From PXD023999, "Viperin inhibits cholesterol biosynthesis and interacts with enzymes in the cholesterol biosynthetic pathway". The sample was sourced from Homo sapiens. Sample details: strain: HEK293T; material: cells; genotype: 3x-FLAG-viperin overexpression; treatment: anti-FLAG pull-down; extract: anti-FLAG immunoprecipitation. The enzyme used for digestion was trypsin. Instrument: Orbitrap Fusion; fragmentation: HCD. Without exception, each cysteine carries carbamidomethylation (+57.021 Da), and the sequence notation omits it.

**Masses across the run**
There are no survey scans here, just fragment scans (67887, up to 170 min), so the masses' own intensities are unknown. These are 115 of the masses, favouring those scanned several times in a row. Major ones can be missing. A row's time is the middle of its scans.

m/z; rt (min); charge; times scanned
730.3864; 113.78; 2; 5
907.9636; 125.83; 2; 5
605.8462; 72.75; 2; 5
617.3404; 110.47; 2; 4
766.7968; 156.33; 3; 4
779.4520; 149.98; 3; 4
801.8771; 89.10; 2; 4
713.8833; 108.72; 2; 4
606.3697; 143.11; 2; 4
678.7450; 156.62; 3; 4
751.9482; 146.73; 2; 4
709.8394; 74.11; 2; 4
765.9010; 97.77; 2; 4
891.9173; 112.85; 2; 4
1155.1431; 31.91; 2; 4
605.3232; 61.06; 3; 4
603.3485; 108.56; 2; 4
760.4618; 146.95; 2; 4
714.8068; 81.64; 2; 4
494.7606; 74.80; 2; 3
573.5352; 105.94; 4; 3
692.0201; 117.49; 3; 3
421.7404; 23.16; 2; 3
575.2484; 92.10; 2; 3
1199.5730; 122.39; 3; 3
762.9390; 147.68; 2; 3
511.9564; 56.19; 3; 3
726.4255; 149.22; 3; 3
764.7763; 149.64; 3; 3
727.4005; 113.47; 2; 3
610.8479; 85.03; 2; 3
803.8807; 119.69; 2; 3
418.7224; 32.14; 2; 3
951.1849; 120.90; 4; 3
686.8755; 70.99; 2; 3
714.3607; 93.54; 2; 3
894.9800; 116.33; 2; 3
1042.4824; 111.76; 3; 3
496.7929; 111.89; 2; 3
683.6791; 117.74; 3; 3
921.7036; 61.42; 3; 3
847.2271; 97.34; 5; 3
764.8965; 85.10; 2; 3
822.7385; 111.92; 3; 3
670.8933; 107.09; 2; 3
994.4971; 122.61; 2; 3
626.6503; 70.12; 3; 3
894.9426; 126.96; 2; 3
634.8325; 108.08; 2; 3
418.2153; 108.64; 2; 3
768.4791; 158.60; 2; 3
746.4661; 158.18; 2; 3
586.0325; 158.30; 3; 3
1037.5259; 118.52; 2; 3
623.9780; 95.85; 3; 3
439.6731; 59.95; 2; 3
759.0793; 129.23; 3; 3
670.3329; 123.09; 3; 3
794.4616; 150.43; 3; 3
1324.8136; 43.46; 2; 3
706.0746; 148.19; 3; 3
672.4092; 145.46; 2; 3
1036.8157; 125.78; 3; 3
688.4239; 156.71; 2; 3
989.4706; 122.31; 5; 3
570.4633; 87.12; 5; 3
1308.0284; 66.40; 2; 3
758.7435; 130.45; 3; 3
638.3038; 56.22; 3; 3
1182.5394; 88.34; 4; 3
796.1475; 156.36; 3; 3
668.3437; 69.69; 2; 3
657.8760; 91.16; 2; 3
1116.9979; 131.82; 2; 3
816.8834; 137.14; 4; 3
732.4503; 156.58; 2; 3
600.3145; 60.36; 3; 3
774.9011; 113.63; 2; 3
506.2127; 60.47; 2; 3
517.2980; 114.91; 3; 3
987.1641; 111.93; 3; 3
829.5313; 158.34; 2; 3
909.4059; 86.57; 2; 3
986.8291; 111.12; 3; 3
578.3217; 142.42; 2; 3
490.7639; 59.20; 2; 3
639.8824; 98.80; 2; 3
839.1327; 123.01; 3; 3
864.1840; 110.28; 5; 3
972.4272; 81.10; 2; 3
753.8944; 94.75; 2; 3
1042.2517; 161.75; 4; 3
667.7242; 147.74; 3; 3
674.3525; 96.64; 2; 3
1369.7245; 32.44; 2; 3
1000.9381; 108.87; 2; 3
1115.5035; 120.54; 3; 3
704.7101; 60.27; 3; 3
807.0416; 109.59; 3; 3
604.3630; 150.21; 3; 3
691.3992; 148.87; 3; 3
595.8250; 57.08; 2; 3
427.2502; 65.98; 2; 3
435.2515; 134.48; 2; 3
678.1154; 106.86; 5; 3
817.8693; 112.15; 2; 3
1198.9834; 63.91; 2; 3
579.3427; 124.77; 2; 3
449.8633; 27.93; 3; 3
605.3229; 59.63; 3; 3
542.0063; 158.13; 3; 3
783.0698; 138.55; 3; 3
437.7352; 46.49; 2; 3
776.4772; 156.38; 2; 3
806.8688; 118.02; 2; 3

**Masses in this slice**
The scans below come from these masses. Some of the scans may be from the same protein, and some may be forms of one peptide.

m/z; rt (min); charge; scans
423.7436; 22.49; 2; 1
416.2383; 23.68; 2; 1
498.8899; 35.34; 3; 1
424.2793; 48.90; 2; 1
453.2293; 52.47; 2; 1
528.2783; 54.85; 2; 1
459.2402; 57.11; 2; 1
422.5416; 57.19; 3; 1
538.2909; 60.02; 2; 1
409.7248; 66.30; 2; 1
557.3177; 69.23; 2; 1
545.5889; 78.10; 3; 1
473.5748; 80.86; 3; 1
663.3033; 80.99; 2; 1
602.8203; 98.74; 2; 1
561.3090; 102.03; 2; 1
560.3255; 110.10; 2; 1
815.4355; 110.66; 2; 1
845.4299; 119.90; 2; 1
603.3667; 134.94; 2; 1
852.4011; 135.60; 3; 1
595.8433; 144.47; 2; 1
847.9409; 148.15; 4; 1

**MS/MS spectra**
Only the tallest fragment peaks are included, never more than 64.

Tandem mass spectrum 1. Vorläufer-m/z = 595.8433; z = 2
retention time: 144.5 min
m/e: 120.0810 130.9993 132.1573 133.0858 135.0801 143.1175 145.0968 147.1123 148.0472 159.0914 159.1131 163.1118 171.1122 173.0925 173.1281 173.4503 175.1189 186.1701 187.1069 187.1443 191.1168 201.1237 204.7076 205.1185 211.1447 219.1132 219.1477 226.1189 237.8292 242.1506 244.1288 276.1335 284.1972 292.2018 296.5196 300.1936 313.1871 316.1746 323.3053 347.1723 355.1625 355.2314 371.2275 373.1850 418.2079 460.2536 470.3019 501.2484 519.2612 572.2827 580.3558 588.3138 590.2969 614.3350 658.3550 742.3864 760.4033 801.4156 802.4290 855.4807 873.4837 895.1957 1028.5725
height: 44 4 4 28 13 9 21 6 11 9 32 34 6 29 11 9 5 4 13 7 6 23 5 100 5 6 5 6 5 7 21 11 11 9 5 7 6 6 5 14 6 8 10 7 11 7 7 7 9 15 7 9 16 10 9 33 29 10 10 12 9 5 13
Best candidate: TAAFQALGLLSV
Est. probability: 99%
Peak assignments:
120.0810	immonium F
143.1175	int LG-CO
145.0968	a2
171.1122	int LG
173.0925	b2
173.1281	int LS-CO
187.1069	y2-H2O
191.1168	int AF-CO
201.1237	int LS
205.1185	y2
219.1132	int AF
226.1189	b3-H2O
242.1506	int ALG
244.1288	b3
276.1335	int FQ
284.1972	int LGL
300.1936	y3-H2O
313.1871	int QAL
347.1723	int AFQ
371.2275	int GLLS
373.1850	b4-H2O
418.2079	int AAFQ
460.2536	int FQAL
470.3019	y5-H2O
501.2484	b5-H2O
519.2612	b5
572.2827	b6-H2O
590.2969	b6
742.3864	b8-H2O
760.4033	b8
855.4807	b9-H2O
873.4837	b9

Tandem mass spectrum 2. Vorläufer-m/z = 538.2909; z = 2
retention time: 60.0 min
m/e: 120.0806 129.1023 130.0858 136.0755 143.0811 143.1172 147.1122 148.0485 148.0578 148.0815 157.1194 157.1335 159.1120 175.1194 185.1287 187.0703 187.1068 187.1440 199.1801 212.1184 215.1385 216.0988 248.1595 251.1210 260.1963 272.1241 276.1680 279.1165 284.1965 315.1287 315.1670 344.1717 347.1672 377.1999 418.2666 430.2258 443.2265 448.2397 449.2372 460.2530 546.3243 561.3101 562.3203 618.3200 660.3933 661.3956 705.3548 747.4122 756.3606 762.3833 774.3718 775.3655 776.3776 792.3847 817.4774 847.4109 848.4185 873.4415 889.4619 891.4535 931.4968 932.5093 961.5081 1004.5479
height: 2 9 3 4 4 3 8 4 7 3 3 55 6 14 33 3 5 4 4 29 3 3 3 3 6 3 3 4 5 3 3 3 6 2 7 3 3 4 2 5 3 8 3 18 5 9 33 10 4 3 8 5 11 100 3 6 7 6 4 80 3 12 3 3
Best candidate: AIVSSGTLGDR
Est. probability: 99%
Peak assignments:
157.1335	a2
159.1120	int VS-CO
175.1194	y1
185.1287	b2
187.1068	int VS
187.1440	int TL-CO
215.1385	int TL
284.1965	b3
344.1717	y7-H2O++
347.1672	y3
443.2265	y4-NH3
460.2530	y4
618.3200	y6
705.3548	y7
774.3718	y8-H2O
775.3655	y8-NH3
792.3847	y8
873.4415	y9-H2O
891.4535	y9
1004.5479	y10

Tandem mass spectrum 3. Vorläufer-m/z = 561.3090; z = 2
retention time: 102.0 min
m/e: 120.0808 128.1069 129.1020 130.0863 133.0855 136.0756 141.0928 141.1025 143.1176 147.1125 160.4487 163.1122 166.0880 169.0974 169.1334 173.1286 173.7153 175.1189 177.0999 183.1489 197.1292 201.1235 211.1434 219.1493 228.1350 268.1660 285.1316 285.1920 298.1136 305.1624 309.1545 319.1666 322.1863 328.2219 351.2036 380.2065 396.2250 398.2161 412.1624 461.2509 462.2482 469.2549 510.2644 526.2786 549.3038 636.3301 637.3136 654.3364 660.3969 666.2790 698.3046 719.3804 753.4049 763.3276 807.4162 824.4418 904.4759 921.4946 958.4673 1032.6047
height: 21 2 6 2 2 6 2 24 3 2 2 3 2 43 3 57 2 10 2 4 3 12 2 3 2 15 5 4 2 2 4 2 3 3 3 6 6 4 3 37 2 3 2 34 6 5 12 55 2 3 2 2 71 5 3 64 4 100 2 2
Best candidate: TVPAVQGFFR
Est. probability: 99%
Peak assignments:
120.0808	immonium F
141.1025	int PA-CO
169.0974	int PA
169.1334	int VP-CO
173.1286	a2
175.1189	y1
197.1292	int VP
201.1235	b2
228.1350	int VQ
268.1660	int VPA
305.1624	y2-NH3
322.1863	y2
351.2036	b4-H2O
396.2250	int PAVQ
461.2509	y8++
469.2549	y3
526.2786	y4
636.3301	b7-NH3
637.3136	y5-NH3
654.3364	y5
753.4049	y6
807.4162	y7-NH3
824.4418	y7
904.4759	y8-NH3
921.4946	y8

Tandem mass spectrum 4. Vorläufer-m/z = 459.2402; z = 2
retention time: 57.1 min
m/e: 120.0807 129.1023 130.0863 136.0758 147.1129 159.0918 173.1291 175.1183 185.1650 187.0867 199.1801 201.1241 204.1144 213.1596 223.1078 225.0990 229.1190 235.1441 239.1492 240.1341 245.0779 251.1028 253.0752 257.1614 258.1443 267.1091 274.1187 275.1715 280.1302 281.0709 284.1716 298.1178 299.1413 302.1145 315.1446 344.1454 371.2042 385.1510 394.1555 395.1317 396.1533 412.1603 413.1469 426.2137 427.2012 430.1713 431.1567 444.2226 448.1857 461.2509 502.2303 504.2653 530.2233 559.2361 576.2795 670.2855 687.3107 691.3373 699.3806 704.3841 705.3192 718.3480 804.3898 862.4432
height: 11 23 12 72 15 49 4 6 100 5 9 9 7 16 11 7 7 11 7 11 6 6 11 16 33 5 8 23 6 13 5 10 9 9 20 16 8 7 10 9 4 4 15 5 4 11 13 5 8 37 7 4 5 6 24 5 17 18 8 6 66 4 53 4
Best candidate: IVEDWQK
Est. probability: 99%
Peak assignments:
129.1023	y1-H2O
130.0863	y1-NH3
147.1129	y1
159.0918	immonium W
185.1650	a2
201.1241	int VE-CO
213.1596	b2
229.1190	int VE
245.0779	int ED
257.1614	y2-H2O
258.1443	y2-NH3
274.1187	int DW-CO
275.1715	y2
280.1302	y4-NH3++
302.1145	int DW
315.1446	int WQ
344.1454	int VED
413.1469	int EDW-H2O
430.1713	int DWQ
431.1567	int EDW
444.2226	y3-NH3
461.2509	y3
530.2233	int VEDW
576.2795	y4
687.3107	y5-H2O
705.3192	y5
804.3898	y6

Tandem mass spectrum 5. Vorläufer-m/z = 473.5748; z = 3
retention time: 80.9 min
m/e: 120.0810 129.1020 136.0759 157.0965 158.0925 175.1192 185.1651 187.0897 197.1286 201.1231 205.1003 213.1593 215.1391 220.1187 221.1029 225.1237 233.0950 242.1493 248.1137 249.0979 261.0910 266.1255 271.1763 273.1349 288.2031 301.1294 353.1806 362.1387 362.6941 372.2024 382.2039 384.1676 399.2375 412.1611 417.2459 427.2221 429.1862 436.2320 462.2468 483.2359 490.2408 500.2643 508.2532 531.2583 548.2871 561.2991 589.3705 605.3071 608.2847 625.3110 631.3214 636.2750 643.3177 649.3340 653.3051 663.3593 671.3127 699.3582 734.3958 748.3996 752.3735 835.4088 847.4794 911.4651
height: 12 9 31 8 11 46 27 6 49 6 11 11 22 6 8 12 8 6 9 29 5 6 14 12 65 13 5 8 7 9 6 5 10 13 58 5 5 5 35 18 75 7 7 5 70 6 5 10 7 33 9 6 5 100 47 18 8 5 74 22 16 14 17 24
Best candidate: ELQHYVTMELR
Est. probability: 99%
Peak assignments:
136.0759	immonium Y
158.0925	y1-NH3
175.1192	y1
201.1231	int VT
205.1003	int TM-CO
215.1391	a2
225.1237	b2-H2O
233.0950	int TM
242.1493	int LQ
261.0910	int ME
266.1255	int QH
271.1763	y2-NH3
273.1349	int HY-CO
288.2031	y2
301.1294	int HY
353.1806	b3-H2O
362.1387	int TME
399.2375	y3-H2O
417.2459	y3
429.1862	int QHY
490.2408	b4-H2O
508.2532	b4
531.2583	y4-NH3
548.2871	y4
631.3214	y5-H2O
643.3177	a5
649.3340	y5
653.3051	b5-H2O
671.3127	b5
748.3996	y6
752.3735	b6-H2O
911.4651	y7

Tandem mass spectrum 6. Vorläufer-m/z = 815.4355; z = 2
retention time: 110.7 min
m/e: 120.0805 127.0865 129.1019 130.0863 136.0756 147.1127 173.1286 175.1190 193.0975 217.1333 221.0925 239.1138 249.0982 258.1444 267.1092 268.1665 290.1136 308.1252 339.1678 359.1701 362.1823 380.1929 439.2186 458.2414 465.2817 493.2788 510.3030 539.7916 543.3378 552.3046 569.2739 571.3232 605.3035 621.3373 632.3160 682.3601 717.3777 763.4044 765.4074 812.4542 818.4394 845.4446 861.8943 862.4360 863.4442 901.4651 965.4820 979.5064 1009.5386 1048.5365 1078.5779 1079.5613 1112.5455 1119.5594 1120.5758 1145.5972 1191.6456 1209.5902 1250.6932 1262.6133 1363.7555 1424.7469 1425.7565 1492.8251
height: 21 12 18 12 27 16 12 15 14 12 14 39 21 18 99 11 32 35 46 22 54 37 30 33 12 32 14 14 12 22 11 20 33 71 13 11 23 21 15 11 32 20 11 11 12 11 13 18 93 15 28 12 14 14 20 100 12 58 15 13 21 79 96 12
Best candidate: HELLQPFNVLYEK
Est. probability: 99%
Peak assignments:
120.0805	immonium F
129.1019	y1-H2O
130.0863	y1-NH3
136.0756	immonium Y
147.1127	y1
239.1138	a2
249.0982	b2-H2O
258.1444	y2-H2O
267.1092	b2
359.1701	int PFN
362.1823	b3-H2O
380.1929	b3
439.2186	y3
458.2414	int PFNV
465.2817	a4
493.2788	b4
539.7916	b9++
552.3046	y4
571.3232	int PFNVL
621.3373	b5
765.4074	y6
979.5064	b8
1009.5386	y8
1078.5779	b9
1120.5758	y9-NH3
1191.6456	b10
1250.6932	y10
1363.7555	y11
1492.8251	y12

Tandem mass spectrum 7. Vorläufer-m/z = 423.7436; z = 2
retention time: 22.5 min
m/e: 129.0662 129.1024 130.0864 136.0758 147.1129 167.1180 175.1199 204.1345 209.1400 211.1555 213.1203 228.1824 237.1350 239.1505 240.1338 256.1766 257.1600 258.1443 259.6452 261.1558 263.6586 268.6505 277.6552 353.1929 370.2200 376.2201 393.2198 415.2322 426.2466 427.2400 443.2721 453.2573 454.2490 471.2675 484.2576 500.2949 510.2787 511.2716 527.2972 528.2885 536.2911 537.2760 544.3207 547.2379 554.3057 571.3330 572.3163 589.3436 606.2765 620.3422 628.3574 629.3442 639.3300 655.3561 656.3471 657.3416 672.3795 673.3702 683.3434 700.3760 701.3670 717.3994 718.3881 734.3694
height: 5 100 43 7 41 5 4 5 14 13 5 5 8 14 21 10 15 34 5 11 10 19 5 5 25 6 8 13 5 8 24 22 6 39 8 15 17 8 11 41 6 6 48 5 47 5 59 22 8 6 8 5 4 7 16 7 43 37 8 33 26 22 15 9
Best candidate: RVNTTQK
Est. probability: 99%
Peak assignments:
129.1024	y1-H2O
130.0864	y1-NH3
147.1129	y1
228.1824	a2
239.1505	b2-NH3
256.1766	b2
257.1600	y2-H2O
258.1443	y2-NH3
277.6552	b5-H2O++
353.1929	b3-NH3
370.2200	b3
376.2201	y3
415.2322	precursor-NH3++
443.2721	a4
453.2573	b4-H2O
471.2675	b4
544.3207	a5
554.3057	b5-H2O
572.3163	b5
672.3795	a6
683.3434	b6-NH3
700.3760	b6

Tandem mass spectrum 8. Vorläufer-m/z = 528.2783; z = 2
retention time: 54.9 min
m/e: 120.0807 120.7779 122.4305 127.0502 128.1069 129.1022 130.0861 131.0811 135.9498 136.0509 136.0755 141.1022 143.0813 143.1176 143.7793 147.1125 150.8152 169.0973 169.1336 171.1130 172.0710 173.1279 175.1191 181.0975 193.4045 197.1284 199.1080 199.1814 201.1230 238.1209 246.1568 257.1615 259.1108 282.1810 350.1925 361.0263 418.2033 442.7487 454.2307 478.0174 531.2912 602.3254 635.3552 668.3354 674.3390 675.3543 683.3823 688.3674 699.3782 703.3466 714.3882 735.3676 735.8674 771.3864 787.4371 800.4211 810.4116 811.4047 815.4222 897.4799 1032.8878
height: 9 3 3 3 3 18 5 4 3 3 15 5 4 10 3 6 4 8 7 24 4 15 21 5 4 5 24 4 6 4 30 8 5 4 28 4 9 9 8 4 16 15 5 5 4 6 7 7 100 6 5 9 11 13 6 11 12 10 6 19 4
Best candidate: GTPTPALGDAR
Est. probability: 99%
Peak assignments:
131.0811	a2
141.1022	int PA-CO
143.1176	int LG-CO
169.0973	int PA
171.1130	int LG
175.1191	y1
181.0975	int TP-H2O
199.1080	int TP
238.1209	b3-H2O
246.1568	y2
282.1810	int PAL
350.1925	y7++
418.2033	y4
454.2307	b5
531.2912	y5
602.3254	y6
699.3782	y7
800.4211	y8
897.4799	y9

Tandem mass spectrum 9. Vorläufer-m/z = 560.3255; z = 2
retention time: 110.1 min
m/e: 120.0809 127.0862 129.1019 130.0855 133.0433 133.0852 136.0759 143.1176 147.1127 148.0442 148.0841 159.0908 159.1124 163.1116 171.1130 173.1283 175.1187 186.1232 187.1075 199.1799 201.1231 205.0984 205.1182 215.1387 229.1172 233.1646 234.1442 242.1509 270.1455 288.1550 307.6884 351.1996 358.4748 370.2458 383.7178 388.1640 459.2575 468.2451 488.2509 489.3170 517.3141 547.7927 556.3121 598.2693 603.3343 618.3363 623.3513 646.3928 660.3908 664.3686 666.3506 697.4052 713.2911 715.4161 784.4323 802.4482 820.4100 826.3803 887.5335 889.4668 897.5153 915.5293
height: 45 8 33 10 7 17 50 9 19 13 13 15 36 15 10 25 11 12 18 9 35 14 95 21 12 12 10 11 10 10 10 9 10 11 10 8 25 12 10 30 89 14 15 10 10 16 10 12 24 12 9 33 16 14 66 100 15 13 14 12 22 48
Best candidate: KGIAFPTSISV
Est. probability: 99%
Peak assignments:
120.0809	immonium F
143.1176	int GI-CO
171.1130	int GI
173.1283	int SI-CO
186.1232	b2
187.1075	y2-H2O
201.1231	int SI
205.1182	y2
242.1509	int GIA
270.1455	int SIS-H2O
288.1550	int SIS
307.6884	b6++
370.2458	b4
489.3170	a5
517.3141	b5
603.3343	y6
697.4052	b7-H2O
715.4161	b7
784.4323	b8-H2O
802.4482	b8
887.5335	a9
897.5153	b9-H2O
915.5293	b9

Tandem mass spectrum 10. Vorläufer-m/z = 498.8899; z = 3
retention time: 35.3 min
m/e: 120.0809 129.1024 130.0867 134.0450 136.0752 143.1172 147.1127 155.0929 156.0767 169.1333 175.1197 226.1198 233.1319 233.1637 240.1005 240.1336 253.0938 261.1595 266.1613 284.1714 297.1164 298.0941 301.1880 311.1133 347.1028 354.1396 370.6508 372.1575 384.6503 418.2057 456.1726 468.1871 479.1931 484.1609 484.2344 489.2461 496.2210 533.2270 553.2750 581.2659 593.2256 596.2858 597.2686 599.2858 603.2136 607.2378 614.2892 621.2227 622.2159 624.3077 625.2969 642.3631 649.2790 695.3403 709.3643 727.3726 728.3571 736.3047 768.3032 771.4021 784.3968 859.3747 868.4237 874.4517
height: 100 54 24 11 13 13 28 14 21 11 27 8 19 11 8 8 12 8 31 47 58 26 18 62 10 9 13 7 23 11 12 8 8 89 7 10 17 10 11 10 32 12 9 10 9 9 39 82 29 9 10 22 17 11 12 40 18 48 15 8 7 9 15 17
Best candidate: HCADHFLNSEHK
Est. probability: 99%
Peak assignments:
120.0809	immonium F
129.1024	y1-H2O
130.0867	y1-NH3
147.1127	y1
233.1637	int FL-CO
253.0938	int DH
261.1595	int FL
266.1613	y2-H2O
284.1714	y2
298.0941	b2
311.1133	b5++
347.1028	int CAD
354.1396	int SEH
384.6503	b6++
468.1871	int NSEH
484.1609	b4
593.2256	a5
597.2686	y5-NH3
599.2858	y10++
603.2136	b5-H2O
614.2892	y5
621.2227	b5
709.3643	y6-H2O
727.3726	y6

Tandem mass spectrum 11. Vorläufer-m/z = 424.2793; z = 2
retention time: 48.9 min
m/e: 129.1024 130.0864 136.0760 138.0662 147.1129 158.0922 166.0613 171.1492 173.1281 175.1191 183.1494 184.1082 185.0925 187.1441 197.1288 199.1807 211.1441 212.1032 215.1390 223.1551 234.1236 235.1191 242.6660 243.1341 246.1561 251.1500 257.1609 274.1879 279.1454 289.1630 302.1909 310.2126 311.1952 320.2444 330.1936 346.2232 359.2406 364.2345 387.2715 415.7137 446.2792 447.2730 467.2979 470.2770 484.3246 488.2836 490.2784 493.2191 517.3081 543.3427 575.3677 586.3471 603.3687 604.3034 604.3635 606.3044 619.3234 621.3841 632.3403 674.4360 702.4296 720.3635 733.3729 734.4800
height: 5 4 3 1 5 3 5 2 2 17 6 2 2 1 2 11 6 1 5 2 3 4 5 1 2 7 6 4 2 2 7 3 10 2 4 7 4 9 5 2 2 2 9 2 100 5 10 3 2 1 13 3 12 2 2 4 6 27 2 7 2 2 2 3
Best candidate: IIHPIVR
Est. probability: 99%
Peak assignments:
158.0922	y1-NH3
175.1191	y1
183.1494	int PI-CO
199.1807	a2
211.1441	int PI
223.1551	int IH-CO
235.1191	int HP
242.6660	y4++
251.1500	int IH
257.1609	y2-NH3
274.1879	y2
310.2126	int PIV
311.1952	y5++
346.2232	b3-H2O
364.2345	b3
387.2715	y3
447.2730	int HPIV
467.2979	y4-NH3
484.3246	y4
604.3635	y5-NH3
621.3841	y5

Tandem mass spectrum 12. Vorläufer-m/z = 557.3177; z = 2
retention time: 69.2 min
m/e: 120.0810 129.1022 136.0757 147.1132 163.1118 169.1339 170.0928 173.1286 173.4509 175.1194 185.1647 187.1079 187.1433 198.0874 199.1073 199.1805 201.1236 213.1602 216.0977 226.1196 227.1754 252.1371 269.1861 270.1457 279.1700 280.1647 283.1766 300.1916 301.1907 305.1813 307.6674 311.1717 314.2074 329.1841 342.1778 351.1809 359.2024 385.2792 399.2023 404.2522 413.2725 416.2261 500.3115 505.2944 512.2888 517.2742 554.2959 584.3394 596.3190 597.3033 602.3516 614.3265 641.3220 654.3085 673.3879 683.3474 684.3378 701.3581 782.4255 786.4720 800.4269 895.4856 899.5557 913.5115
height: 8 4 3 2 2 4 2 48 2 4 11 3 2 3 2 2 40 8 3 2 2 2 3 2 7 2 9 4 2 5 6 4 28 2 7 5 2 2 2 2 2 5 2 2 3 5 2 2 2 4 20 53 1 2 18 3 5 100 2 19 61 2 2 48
Best candidate: SILVSPTGPSR
Est. probability: 99%
Peak assignments:
173.1286	a2
175.1194	y1
185.1647	int LV-CO
187.1079	int VS
199.1073	int PT
199.1805	int IL-CO
201.1236	b2
213.1602	int LV
227.1754	int IL
300.1916	int LVS
307.6674	y6++
314.2074	b3
342.1778	y3-NH3
351.1809	y7++
359.2024	y3
385.2792	a4
399.2023	y4-NH3
413.2725	b4
416.2261	y4
500.3115	b5
517.2742	y5
596.3190	y6-H2O
597.3033	y6-NH3
614.3265	y6
683.3474	y7-H2O
684.3378	y7-NH3
701.3581	y7
800.4269	y8
913.5115	y9
Probably mixed in: GGTILAPTVSAK, charge 2, m/z 557.83; its peaks: y1 147.1132, b3 216.0977, y3 305.1813, b4 329.1841, y4 404.2522, y6 602.3516, y7 673.3879, y8 786.4720, y9 899.5557

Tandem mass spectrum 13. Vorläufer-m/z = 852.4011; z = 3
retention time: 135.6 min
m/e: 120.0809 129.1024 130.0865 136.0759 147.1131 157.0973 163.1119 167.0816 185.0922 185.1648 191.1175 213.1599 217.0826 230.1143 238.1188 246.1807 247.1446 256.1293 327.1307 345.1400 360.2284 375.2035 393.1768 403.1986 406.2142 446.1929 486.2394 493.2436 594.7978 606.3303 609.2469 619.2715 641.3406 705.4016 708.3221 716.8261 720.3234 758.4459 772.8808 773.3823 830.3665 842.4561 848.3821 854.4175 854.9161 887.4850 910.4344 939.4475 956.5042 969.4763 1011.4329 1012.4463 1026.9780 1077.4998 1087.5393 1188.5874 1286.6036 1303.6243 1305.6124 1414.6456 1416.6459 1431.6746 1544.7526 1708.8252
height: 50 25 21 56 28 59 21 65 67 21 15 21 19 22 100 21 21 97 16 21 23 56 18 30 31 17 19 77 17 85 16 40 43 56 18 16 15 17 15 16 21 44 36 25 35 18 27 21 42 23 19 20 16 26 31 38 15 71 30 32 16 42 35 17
Best candidate: PSAFTDTQYLQDTMNHVLSCVK
Est. probability: 99%
Peak assignments:
120.0809	immonium F
129.1024	y1-H2O
130.0865	y1-NH3
136.0759	immonium Y
147.1131	y1
157.0973	a2
167.0816	b2-H2O
185.0922	b2
185.1648	int VL-CO
213.1599	int VL
217.0826	int TD
230.1143	int TQ
238.1188	b3-H2O
246.1807	y2
256.1293	b3
327.1307	int DTQ-H2O
345.1400	int DTQ
375.2035	a4
393.1768	int TQY
403.1986	b4
406.2142	y3
486.2394	b5-H2O
493.2436	y4
594.7978	y10++
606.3303	y5
619.2715	b6
705.4016	y6
720.3234	b7
772.8808	y13++
773.3823	y13++ iso1
830.3665	b8-H2O
842.4561	y7
848.3821	b8
854.4175	y14++
854.9161	y14++ iso1
956.5042	y8
1011.4329	b9
1087.5393	y9
1188.5874	y10
1286.6036	y11-NH3
1303.6243	y11
1414.6456	y12-NH3
1431.6746	y12
1544.7526	y13

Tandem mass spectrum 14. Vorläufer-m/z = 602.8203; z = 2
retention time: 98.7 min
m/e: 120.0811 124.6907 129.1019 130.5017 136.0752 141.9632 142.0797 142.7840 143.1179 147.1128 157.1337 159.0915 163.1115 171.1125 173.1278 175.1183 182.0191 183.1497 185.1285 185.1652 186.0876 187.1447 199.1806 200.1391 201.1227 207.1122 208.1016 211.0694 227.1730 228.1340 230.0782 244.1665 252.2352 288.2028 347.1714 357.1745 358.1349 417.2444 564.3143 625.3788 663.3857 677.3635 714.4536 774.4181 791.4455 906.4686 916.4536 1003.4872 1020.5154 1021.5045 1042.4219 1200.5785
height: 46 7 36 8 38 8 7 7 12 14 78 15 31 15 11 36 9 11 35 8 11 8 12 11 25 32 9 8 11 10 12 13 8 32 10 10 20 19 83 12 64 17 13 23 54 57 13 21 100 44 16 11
Best candidate: ALNDQVFEIR
Est. probability: 99%
Peak assignments:
120.0811	immonium F
157.1337	a2
175.1183	y1
185.1285	b2
200.1391	int LN-CO
228.1340	int LN
230.0782	int ND
288.2028	y2
358.1349	int NDQ
417.2444	y3
564.3143	y4
663.3857	y5
774.4181	y6-NH3
791.4455	y6
906.4686	y7
1003.4872	y8-NH3
1020.5154	y8

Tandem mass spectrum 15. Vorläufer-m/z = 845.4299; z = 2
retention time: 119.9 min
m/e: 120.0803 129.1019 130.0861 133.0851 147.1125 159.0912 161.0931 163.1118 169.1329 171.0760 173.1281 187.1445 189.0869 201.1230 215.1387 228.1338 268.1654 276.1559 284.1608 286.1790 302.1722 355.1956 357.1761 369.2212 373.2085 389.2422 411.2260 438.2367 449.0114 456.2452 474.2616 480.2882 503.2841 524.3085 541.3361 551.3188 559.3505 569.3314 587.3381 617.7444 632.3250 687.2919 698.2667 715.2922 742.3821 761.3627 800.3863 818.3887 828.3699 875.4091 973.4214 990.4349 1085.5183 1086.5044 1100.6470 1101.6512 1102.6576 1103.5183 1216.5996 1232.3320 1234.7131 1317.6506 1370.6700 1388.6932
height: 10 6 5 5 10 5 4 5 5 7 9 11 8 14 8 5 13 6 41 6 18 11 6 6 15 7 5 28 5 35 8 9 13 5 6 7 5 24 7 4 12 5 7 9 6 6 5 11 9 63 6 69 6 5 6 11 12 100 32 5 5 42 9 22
Best candidate: TSLATILDGGEENLEK
Est. probability: 99%
Peak assignments:
129.1019	y1-H2O
130.0861	y1-NH3
147.1125	y1
161.0931	a2
171.0760	b2-H2O
173.1281	int SL-CO
187.1445	int TI-CO
189.0869	b2
201.1230	int SL
215.1387	int TI
228.1338	int NL
276.1559	y2
284.1608	b3-H2O
302.1722	b3
355.1956	b4-H2O
357.1761	int ENL
373.2085	b4
389.2422	y3
456.2452	b5-H2O
474.2616	b5
503.2841	y4
569.3314	b6-H2O
587.3381	b6
632.3250	y5
742.3821	y14-H2O++
761.3627	y6
800.3863	y7-H2O
818.3887	y7
875.4091	y8
973.4214	y9-NH3
990.4349	y9
1085.5183	y10-H2O
1086.5044	y10-NH3
1103.5183	y10
1216.5996	y11
1317.6506	y12
1370.6700	y13-H2O
1388.6932	y13

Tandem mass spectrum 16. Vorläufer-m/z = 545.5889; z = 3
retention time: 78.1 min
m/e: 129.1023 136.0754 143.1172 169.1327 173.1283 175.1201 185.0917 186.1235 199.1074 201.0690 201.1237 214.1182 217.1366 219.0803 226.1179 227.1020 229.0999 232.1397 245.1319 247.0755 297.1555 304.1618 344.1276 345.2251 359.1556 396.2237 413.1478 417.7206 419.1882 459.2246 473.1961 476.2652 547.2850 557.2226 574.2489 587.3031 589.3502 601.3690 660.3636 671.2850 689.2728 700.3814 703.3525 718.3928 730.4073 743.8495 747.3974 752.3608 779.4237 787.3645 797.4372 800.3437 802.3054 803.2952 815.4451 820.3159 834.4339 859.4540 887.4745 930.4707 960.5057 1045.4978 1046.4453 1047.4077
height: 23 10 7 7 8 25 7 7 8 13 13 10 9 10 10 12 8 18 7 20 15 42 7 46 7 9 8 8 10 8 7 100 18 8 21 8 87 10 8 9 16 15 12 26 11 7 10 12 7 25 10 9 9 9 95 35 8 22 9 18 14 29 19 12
Best candidate: MDTNKDDPELMLGR
Est. probability: 99%
Peak assignments:
175.1201	y1
199.1074	int PE-CO
217.1366	int LM-CO
219.0803	a2
227.1020	int PE
232.1397	y2
245.1319	int LM
247.0755	b2
345.2251	y3
359.1556	int KDD
476.2652	y4
587.3031	y10++
589.3502	y5
700.3814	y6-H2O
718.3928	y6
743.8495	y13-NH3++
752.3608	y13++
797.4372	y7-H2O
802.3054	b7-H2O
803.2952	b7-NH3
815.4451	y7
820.3159	b7
930.4707	y8
1045.4978	y9

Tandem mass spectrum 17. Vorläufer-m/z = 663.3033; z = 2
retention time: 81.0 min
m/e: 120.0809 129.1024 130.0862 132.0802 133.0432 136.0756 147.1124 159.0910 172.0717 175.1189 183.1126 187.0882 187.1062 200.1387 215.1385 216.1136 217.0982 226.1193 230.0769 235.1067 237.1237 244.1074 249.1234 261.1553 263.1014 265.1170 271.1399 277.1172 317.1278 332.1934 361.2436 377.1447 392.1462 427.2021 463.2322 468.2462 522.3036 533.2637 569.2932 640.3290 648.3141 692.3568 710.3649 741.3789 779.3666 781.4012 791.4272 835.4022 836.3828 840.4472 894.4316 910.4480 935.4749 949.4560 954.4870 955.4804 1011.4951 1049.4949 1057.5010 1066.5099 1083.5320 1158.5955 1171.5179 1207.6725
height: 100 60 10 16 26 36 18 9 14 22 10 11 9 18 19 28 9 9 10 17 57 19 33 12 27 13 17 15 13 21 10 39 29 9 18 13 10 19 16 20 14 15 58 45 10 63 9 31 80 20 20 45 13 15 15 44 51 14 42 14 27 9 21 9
Best candidate: FDNIGMNAMANK
Est. probability: 99%
Peak assignments:
120.0809	immonium F
129.1024	y1-H2O
130.0862	y1-NH3
147.1124	y1
235.1067	a2
261.1553	y2
263.1014	b2
317.1278	int MNA
332.1934	y3
377.1447	b3
463.2322	y4
648.3141	y6
836.3828	y8
949.4560	y9
Probably mixed in: GWQDVTATSAYK, charge 2, m/z 663.82; its peaks: b2 244.1074, y4 468.2462, y5 569.2932, y6 640.3290, y7 741.3789, y8 840.4472, y10 1083.5320

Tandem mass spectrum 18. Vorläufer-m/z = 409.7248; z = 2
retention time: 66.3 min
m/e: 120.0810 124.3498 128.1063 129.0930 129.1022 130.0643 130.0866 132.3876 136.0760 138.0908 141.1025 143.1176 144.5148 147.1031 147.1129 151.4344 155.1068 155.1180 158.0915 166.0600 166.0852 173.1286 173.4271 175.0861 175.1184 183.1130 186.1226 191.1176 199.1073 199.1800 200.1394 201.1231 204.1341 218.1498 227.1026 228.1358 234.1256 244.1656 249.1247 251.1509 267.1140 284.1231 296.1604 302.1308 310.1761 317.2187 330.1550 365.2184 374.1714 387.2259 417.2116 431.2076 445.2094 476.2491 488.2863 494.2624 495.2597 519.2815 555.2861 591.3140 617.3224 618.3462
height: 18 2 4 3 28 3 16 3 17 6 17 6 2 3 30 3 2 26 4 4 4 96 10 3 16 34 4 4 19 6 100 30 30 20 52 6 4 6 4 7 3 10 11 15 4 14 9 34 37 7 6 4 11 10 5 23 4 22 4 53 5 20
Best candidate: NLPEFAK
Est. probability: 98%
Peak assignments:
120.0810	immonium F
129.1022	y1-H2O
130.0866	y1-NH3
147.1129	y1
200.1394	a2
201.1231	y2-NH3
218.1498	y2
228.1358	b2
296.1604	y5++
365.2184	y3
374.1714	int PEF
445.2094	int PEFA
476.2491	y4-H2O
494.2624	y4
591.3140	y5

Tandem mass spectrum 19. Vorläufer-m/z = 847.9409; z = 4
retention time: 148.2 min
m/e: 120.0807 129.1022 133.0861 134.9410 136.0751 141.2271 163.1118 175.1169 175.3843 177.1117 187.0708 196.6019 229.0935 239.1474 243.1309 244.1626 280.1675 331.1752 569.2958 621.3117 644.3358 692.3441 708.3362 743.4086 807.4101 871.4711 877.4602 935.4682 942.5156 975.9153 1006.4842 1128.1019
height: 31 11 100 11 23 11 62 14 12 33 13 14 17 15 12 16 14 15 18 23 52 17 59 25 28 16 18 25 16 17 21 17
Best candidate: LKDPDPDPNPGVINNVLATIGELAQVSGLEM[+15.9949]R
Est. probability: 60%
Competing matches: something unlisted - 40%
Peak assignments:
175.1169	y1
569.2958	b5
621.3117	y5
644.3358	y12-H2O++
708.3362	y6
743.4086	y7-CH4SO
807.4101	y7
871.4711	y8-CH4SO
935.4682	y8
1006.4842	y9

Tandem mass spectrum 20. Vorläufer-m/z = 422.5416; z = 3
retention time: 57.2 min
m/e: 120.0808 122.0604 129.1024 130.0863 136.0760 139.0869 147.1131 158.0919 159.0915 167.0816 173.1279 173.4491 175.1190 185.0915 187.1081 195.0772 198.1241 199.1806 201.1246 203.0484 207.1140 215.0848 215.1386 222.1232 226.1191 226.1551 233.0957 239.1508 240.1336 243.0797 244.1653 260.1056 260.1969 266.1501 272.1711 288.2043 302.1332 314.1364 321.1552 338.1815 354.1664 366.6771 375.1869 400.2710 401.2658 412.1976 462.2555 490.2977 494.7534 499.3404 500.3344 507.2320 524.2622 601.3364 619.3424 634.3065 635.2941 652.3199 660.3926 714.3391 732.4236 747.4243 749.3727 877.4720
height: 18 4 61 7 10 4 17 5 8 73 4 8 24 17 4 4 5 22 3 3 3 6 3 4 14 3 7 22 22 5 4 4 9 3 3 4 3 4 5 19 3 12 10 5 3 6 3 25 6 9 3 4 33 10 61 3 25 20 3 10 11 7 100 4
Best candidate: EMQKPQWYR
Est. probability: 99%
Peak assignments:
136.0760	immonium Y
158.0919	y1-NH3
159.0915	immonium W
175.1190	y1
233.0957	a2
243.0797	b2-H2O
321.1552	y2-NH3
338.1815	y2
366.6771	y5-NH3++
375.1869	y5++
412.1976	int PQW
494.7534	y7-NH3++
507.2320	y3-NH3
524.2622	y3
634.3065	y4-H2O
635.2941	y4-NH3
652.3199	y4
749.3727	y5
877.4720	y6

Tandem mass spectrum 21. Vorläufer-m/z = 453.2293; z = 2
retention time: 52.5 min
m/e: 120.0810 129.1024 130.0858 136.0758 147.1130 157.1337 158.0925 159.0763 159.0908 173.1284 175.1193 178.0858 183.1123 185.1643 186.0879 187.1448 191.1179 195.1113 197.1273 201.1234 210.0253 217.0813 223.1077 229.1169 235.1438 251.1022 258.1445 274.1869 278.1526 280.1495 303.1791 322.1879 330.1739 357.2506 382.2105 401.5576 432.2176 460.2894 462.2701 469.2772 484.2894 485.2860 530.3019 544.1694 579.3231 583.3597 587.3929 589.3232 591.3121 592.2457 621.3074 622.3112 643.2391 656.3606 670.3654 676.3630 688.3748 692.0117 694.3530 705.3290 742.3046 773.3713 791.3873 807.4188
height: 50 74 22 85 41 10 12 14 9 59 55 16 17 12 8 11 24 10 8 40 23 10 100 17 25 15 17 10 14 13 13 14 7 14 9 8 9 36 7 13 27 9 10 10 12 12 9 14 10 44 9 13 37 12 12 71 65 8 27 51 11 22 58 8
Best candidate: SLLCEQR
Est. probability: 98%
Peak assignments:
158.0925	y1-NH3
173.1284	a2
175.1193	y1
183.1123	b2-H2O
201.1234	b2
303.1791	y2
432.2176	y3
592.2457	y4
705.3290	y5

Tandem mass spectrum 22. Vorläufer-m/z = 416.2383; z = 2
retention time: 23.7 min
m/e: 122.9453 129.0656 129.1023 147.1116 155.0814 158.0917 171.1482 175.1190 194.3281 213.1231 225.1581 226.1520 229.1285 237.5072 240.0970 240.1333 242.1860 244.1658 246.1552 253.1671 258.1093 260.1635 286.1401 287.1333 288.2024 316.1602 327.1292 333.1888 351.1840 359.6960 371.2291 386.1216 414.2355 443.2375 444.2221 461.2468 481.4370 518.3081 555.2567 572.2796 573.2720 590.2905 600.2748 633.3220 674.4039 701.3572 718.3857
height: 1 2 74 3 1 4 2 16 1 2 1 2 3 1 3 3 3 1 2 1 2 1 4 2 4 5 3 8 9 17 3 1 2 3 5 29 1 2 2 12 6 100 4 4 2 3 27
Best candidate: IKEQSAR
Est. probability: 99%
Peak assignments:
158.0917	y1-NH3
175.1190	y1
225.1581	b2-NH3
229.1285	y2-NH3
240.0970	int EQ-H2O
242.1860	b2
246.1552	y2
258.1093	int EQ
287.1333	y5-NH3++
316.1602	y3-NH3
333.1888	y3
351.1840	y6-NH3++
359.6960	y6++
371.2291	b3
443.2375	y4-H2O
444.2221	y4-NH3
461.2468	y4
572.2796	y5-H2O
590.2905	y5
701.3572	y6-NH3
718.3857	y6

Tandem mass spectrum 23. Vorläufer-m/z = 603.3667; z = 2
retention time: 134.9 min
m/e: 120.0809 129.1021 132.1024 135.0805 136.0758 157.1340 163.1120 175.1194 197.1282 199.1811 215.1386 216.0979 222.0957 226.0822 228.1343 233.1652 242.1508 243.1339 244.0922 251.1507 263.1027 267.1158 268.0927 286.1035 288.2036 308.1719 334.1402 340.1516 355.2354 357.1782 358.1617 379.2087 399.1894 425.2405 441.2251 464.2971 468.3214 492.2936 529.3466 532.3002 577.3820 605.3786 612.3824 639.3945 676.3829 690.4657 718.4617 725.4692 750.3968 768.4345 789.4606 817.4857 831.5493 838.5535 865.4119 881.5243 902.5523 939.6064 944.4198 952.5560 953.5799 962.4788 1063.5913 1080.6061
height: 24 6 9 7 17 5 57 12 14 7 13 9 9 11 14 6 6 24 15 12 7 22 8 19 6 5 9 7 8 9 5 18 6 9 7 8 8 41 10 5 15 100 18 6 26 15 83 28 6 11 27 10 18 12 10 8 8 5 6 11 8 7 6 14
Best candidate: IHGALLILNEL
Est. probability: 99%
Peak assignments:
132.1024	y1
242.1508	int GAL
243.1339	y2-H2O
251.1507	b2
308.1719	b3
355.2354	int GALL
357.1782	y3-H2O
358.1617	y3-NH3
379.2087	b4
464.2971	b9-H2O++
492.2936	b5
577.3820	a6
605.3786	b6
690.4657	a7
718.4617	b7
831.5493	b8

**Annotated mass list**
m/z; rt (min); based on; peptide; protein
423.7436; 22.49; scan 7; RVNTTQK; RPL4
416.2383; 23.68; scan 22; IKEQSAR; MTOR
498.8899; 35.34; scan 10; HCADHFLNSEHK; MTOR
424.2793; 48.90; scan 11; IIHPIVR; MTOR
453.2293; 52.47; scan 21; SLLCEQR; VPS33A
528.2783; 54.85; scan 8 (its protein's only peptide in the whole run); GTPTPALGDAR; RADIL (rests on one peptide)
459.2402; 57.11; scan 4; IVEDWQK; MTOR
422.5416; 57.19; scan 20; EMQKPQWYR; MTOR
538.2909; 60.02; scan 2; AIVSSGTLGDR; CEBPZ
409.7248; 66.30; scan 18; NLPEFAK; NELFCD
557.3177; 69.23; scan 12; SILVSPTGPSR; RRP1B
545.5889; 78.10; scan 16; MDTNKDDPELMLGR; MTOR
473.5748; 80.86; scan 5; ELQHYVTMELR; MTOR
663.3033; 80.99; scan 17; FDNIGMNAMANK; CEBPZ
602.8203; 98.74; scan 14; ALNDQVFEIR; MTOR
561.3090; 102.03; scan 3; TVPAVQGFFR; MTOR
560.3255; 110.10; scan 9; KGIAFPTSISV; PA2G4
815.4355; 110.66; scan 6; HELLQPFNVLYEK; PA2G4
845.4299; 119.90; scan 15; TSLATILDGGEENLEK; NELFCD
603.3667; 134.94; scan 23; IHGALLILNEL; MTOR
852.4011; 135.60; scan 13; PSAFTDTQYLQDTMNHVLSCVK; MTOR
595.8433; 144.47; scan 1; TAAFQALGLLSV; MTOR
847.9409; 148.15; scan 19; LKDPDPDPNPGVINNVLATIGELAQVSGLEM[+15.9949]R (uncertain); MTOR, if the peptide is right

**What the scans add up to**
- Scans 1, 3, 4, 5, 10, 11, 13, 14, 16, 20, 22 and 23: 12 peptides of Serine/threonine-protein kinase mTOR (MTOR, P42345). These scans cover residues 43-53, 227-235, 261-271, 404-425, 431-442, 605-616, 699-708, 749-755, 1155-1161, 1467-1480, 1629-1635 and 1881-1890 of its 2549 residues. Scan 19 may belong here too.
- Scans 2 and 17: 2 peptides of CCAAT/enhancer-binding protein zeta (CEBPZ, Q03701). These scans cover residues 237-247 and 994-1005 of its 1054 residues.
- Scans 6 and 9: 2 peptides of Proliferation-associated protein 2G4 (PA2G4, Q9UQ80). These scans cover residues 72-82 and 299-311 of its 394 residues.
- Scans 15 and 18: 2 peptides of Negative elongation factor C/D (NELFCD, Q8IXH7). These scans cover residues 207-229 of its 590 residues.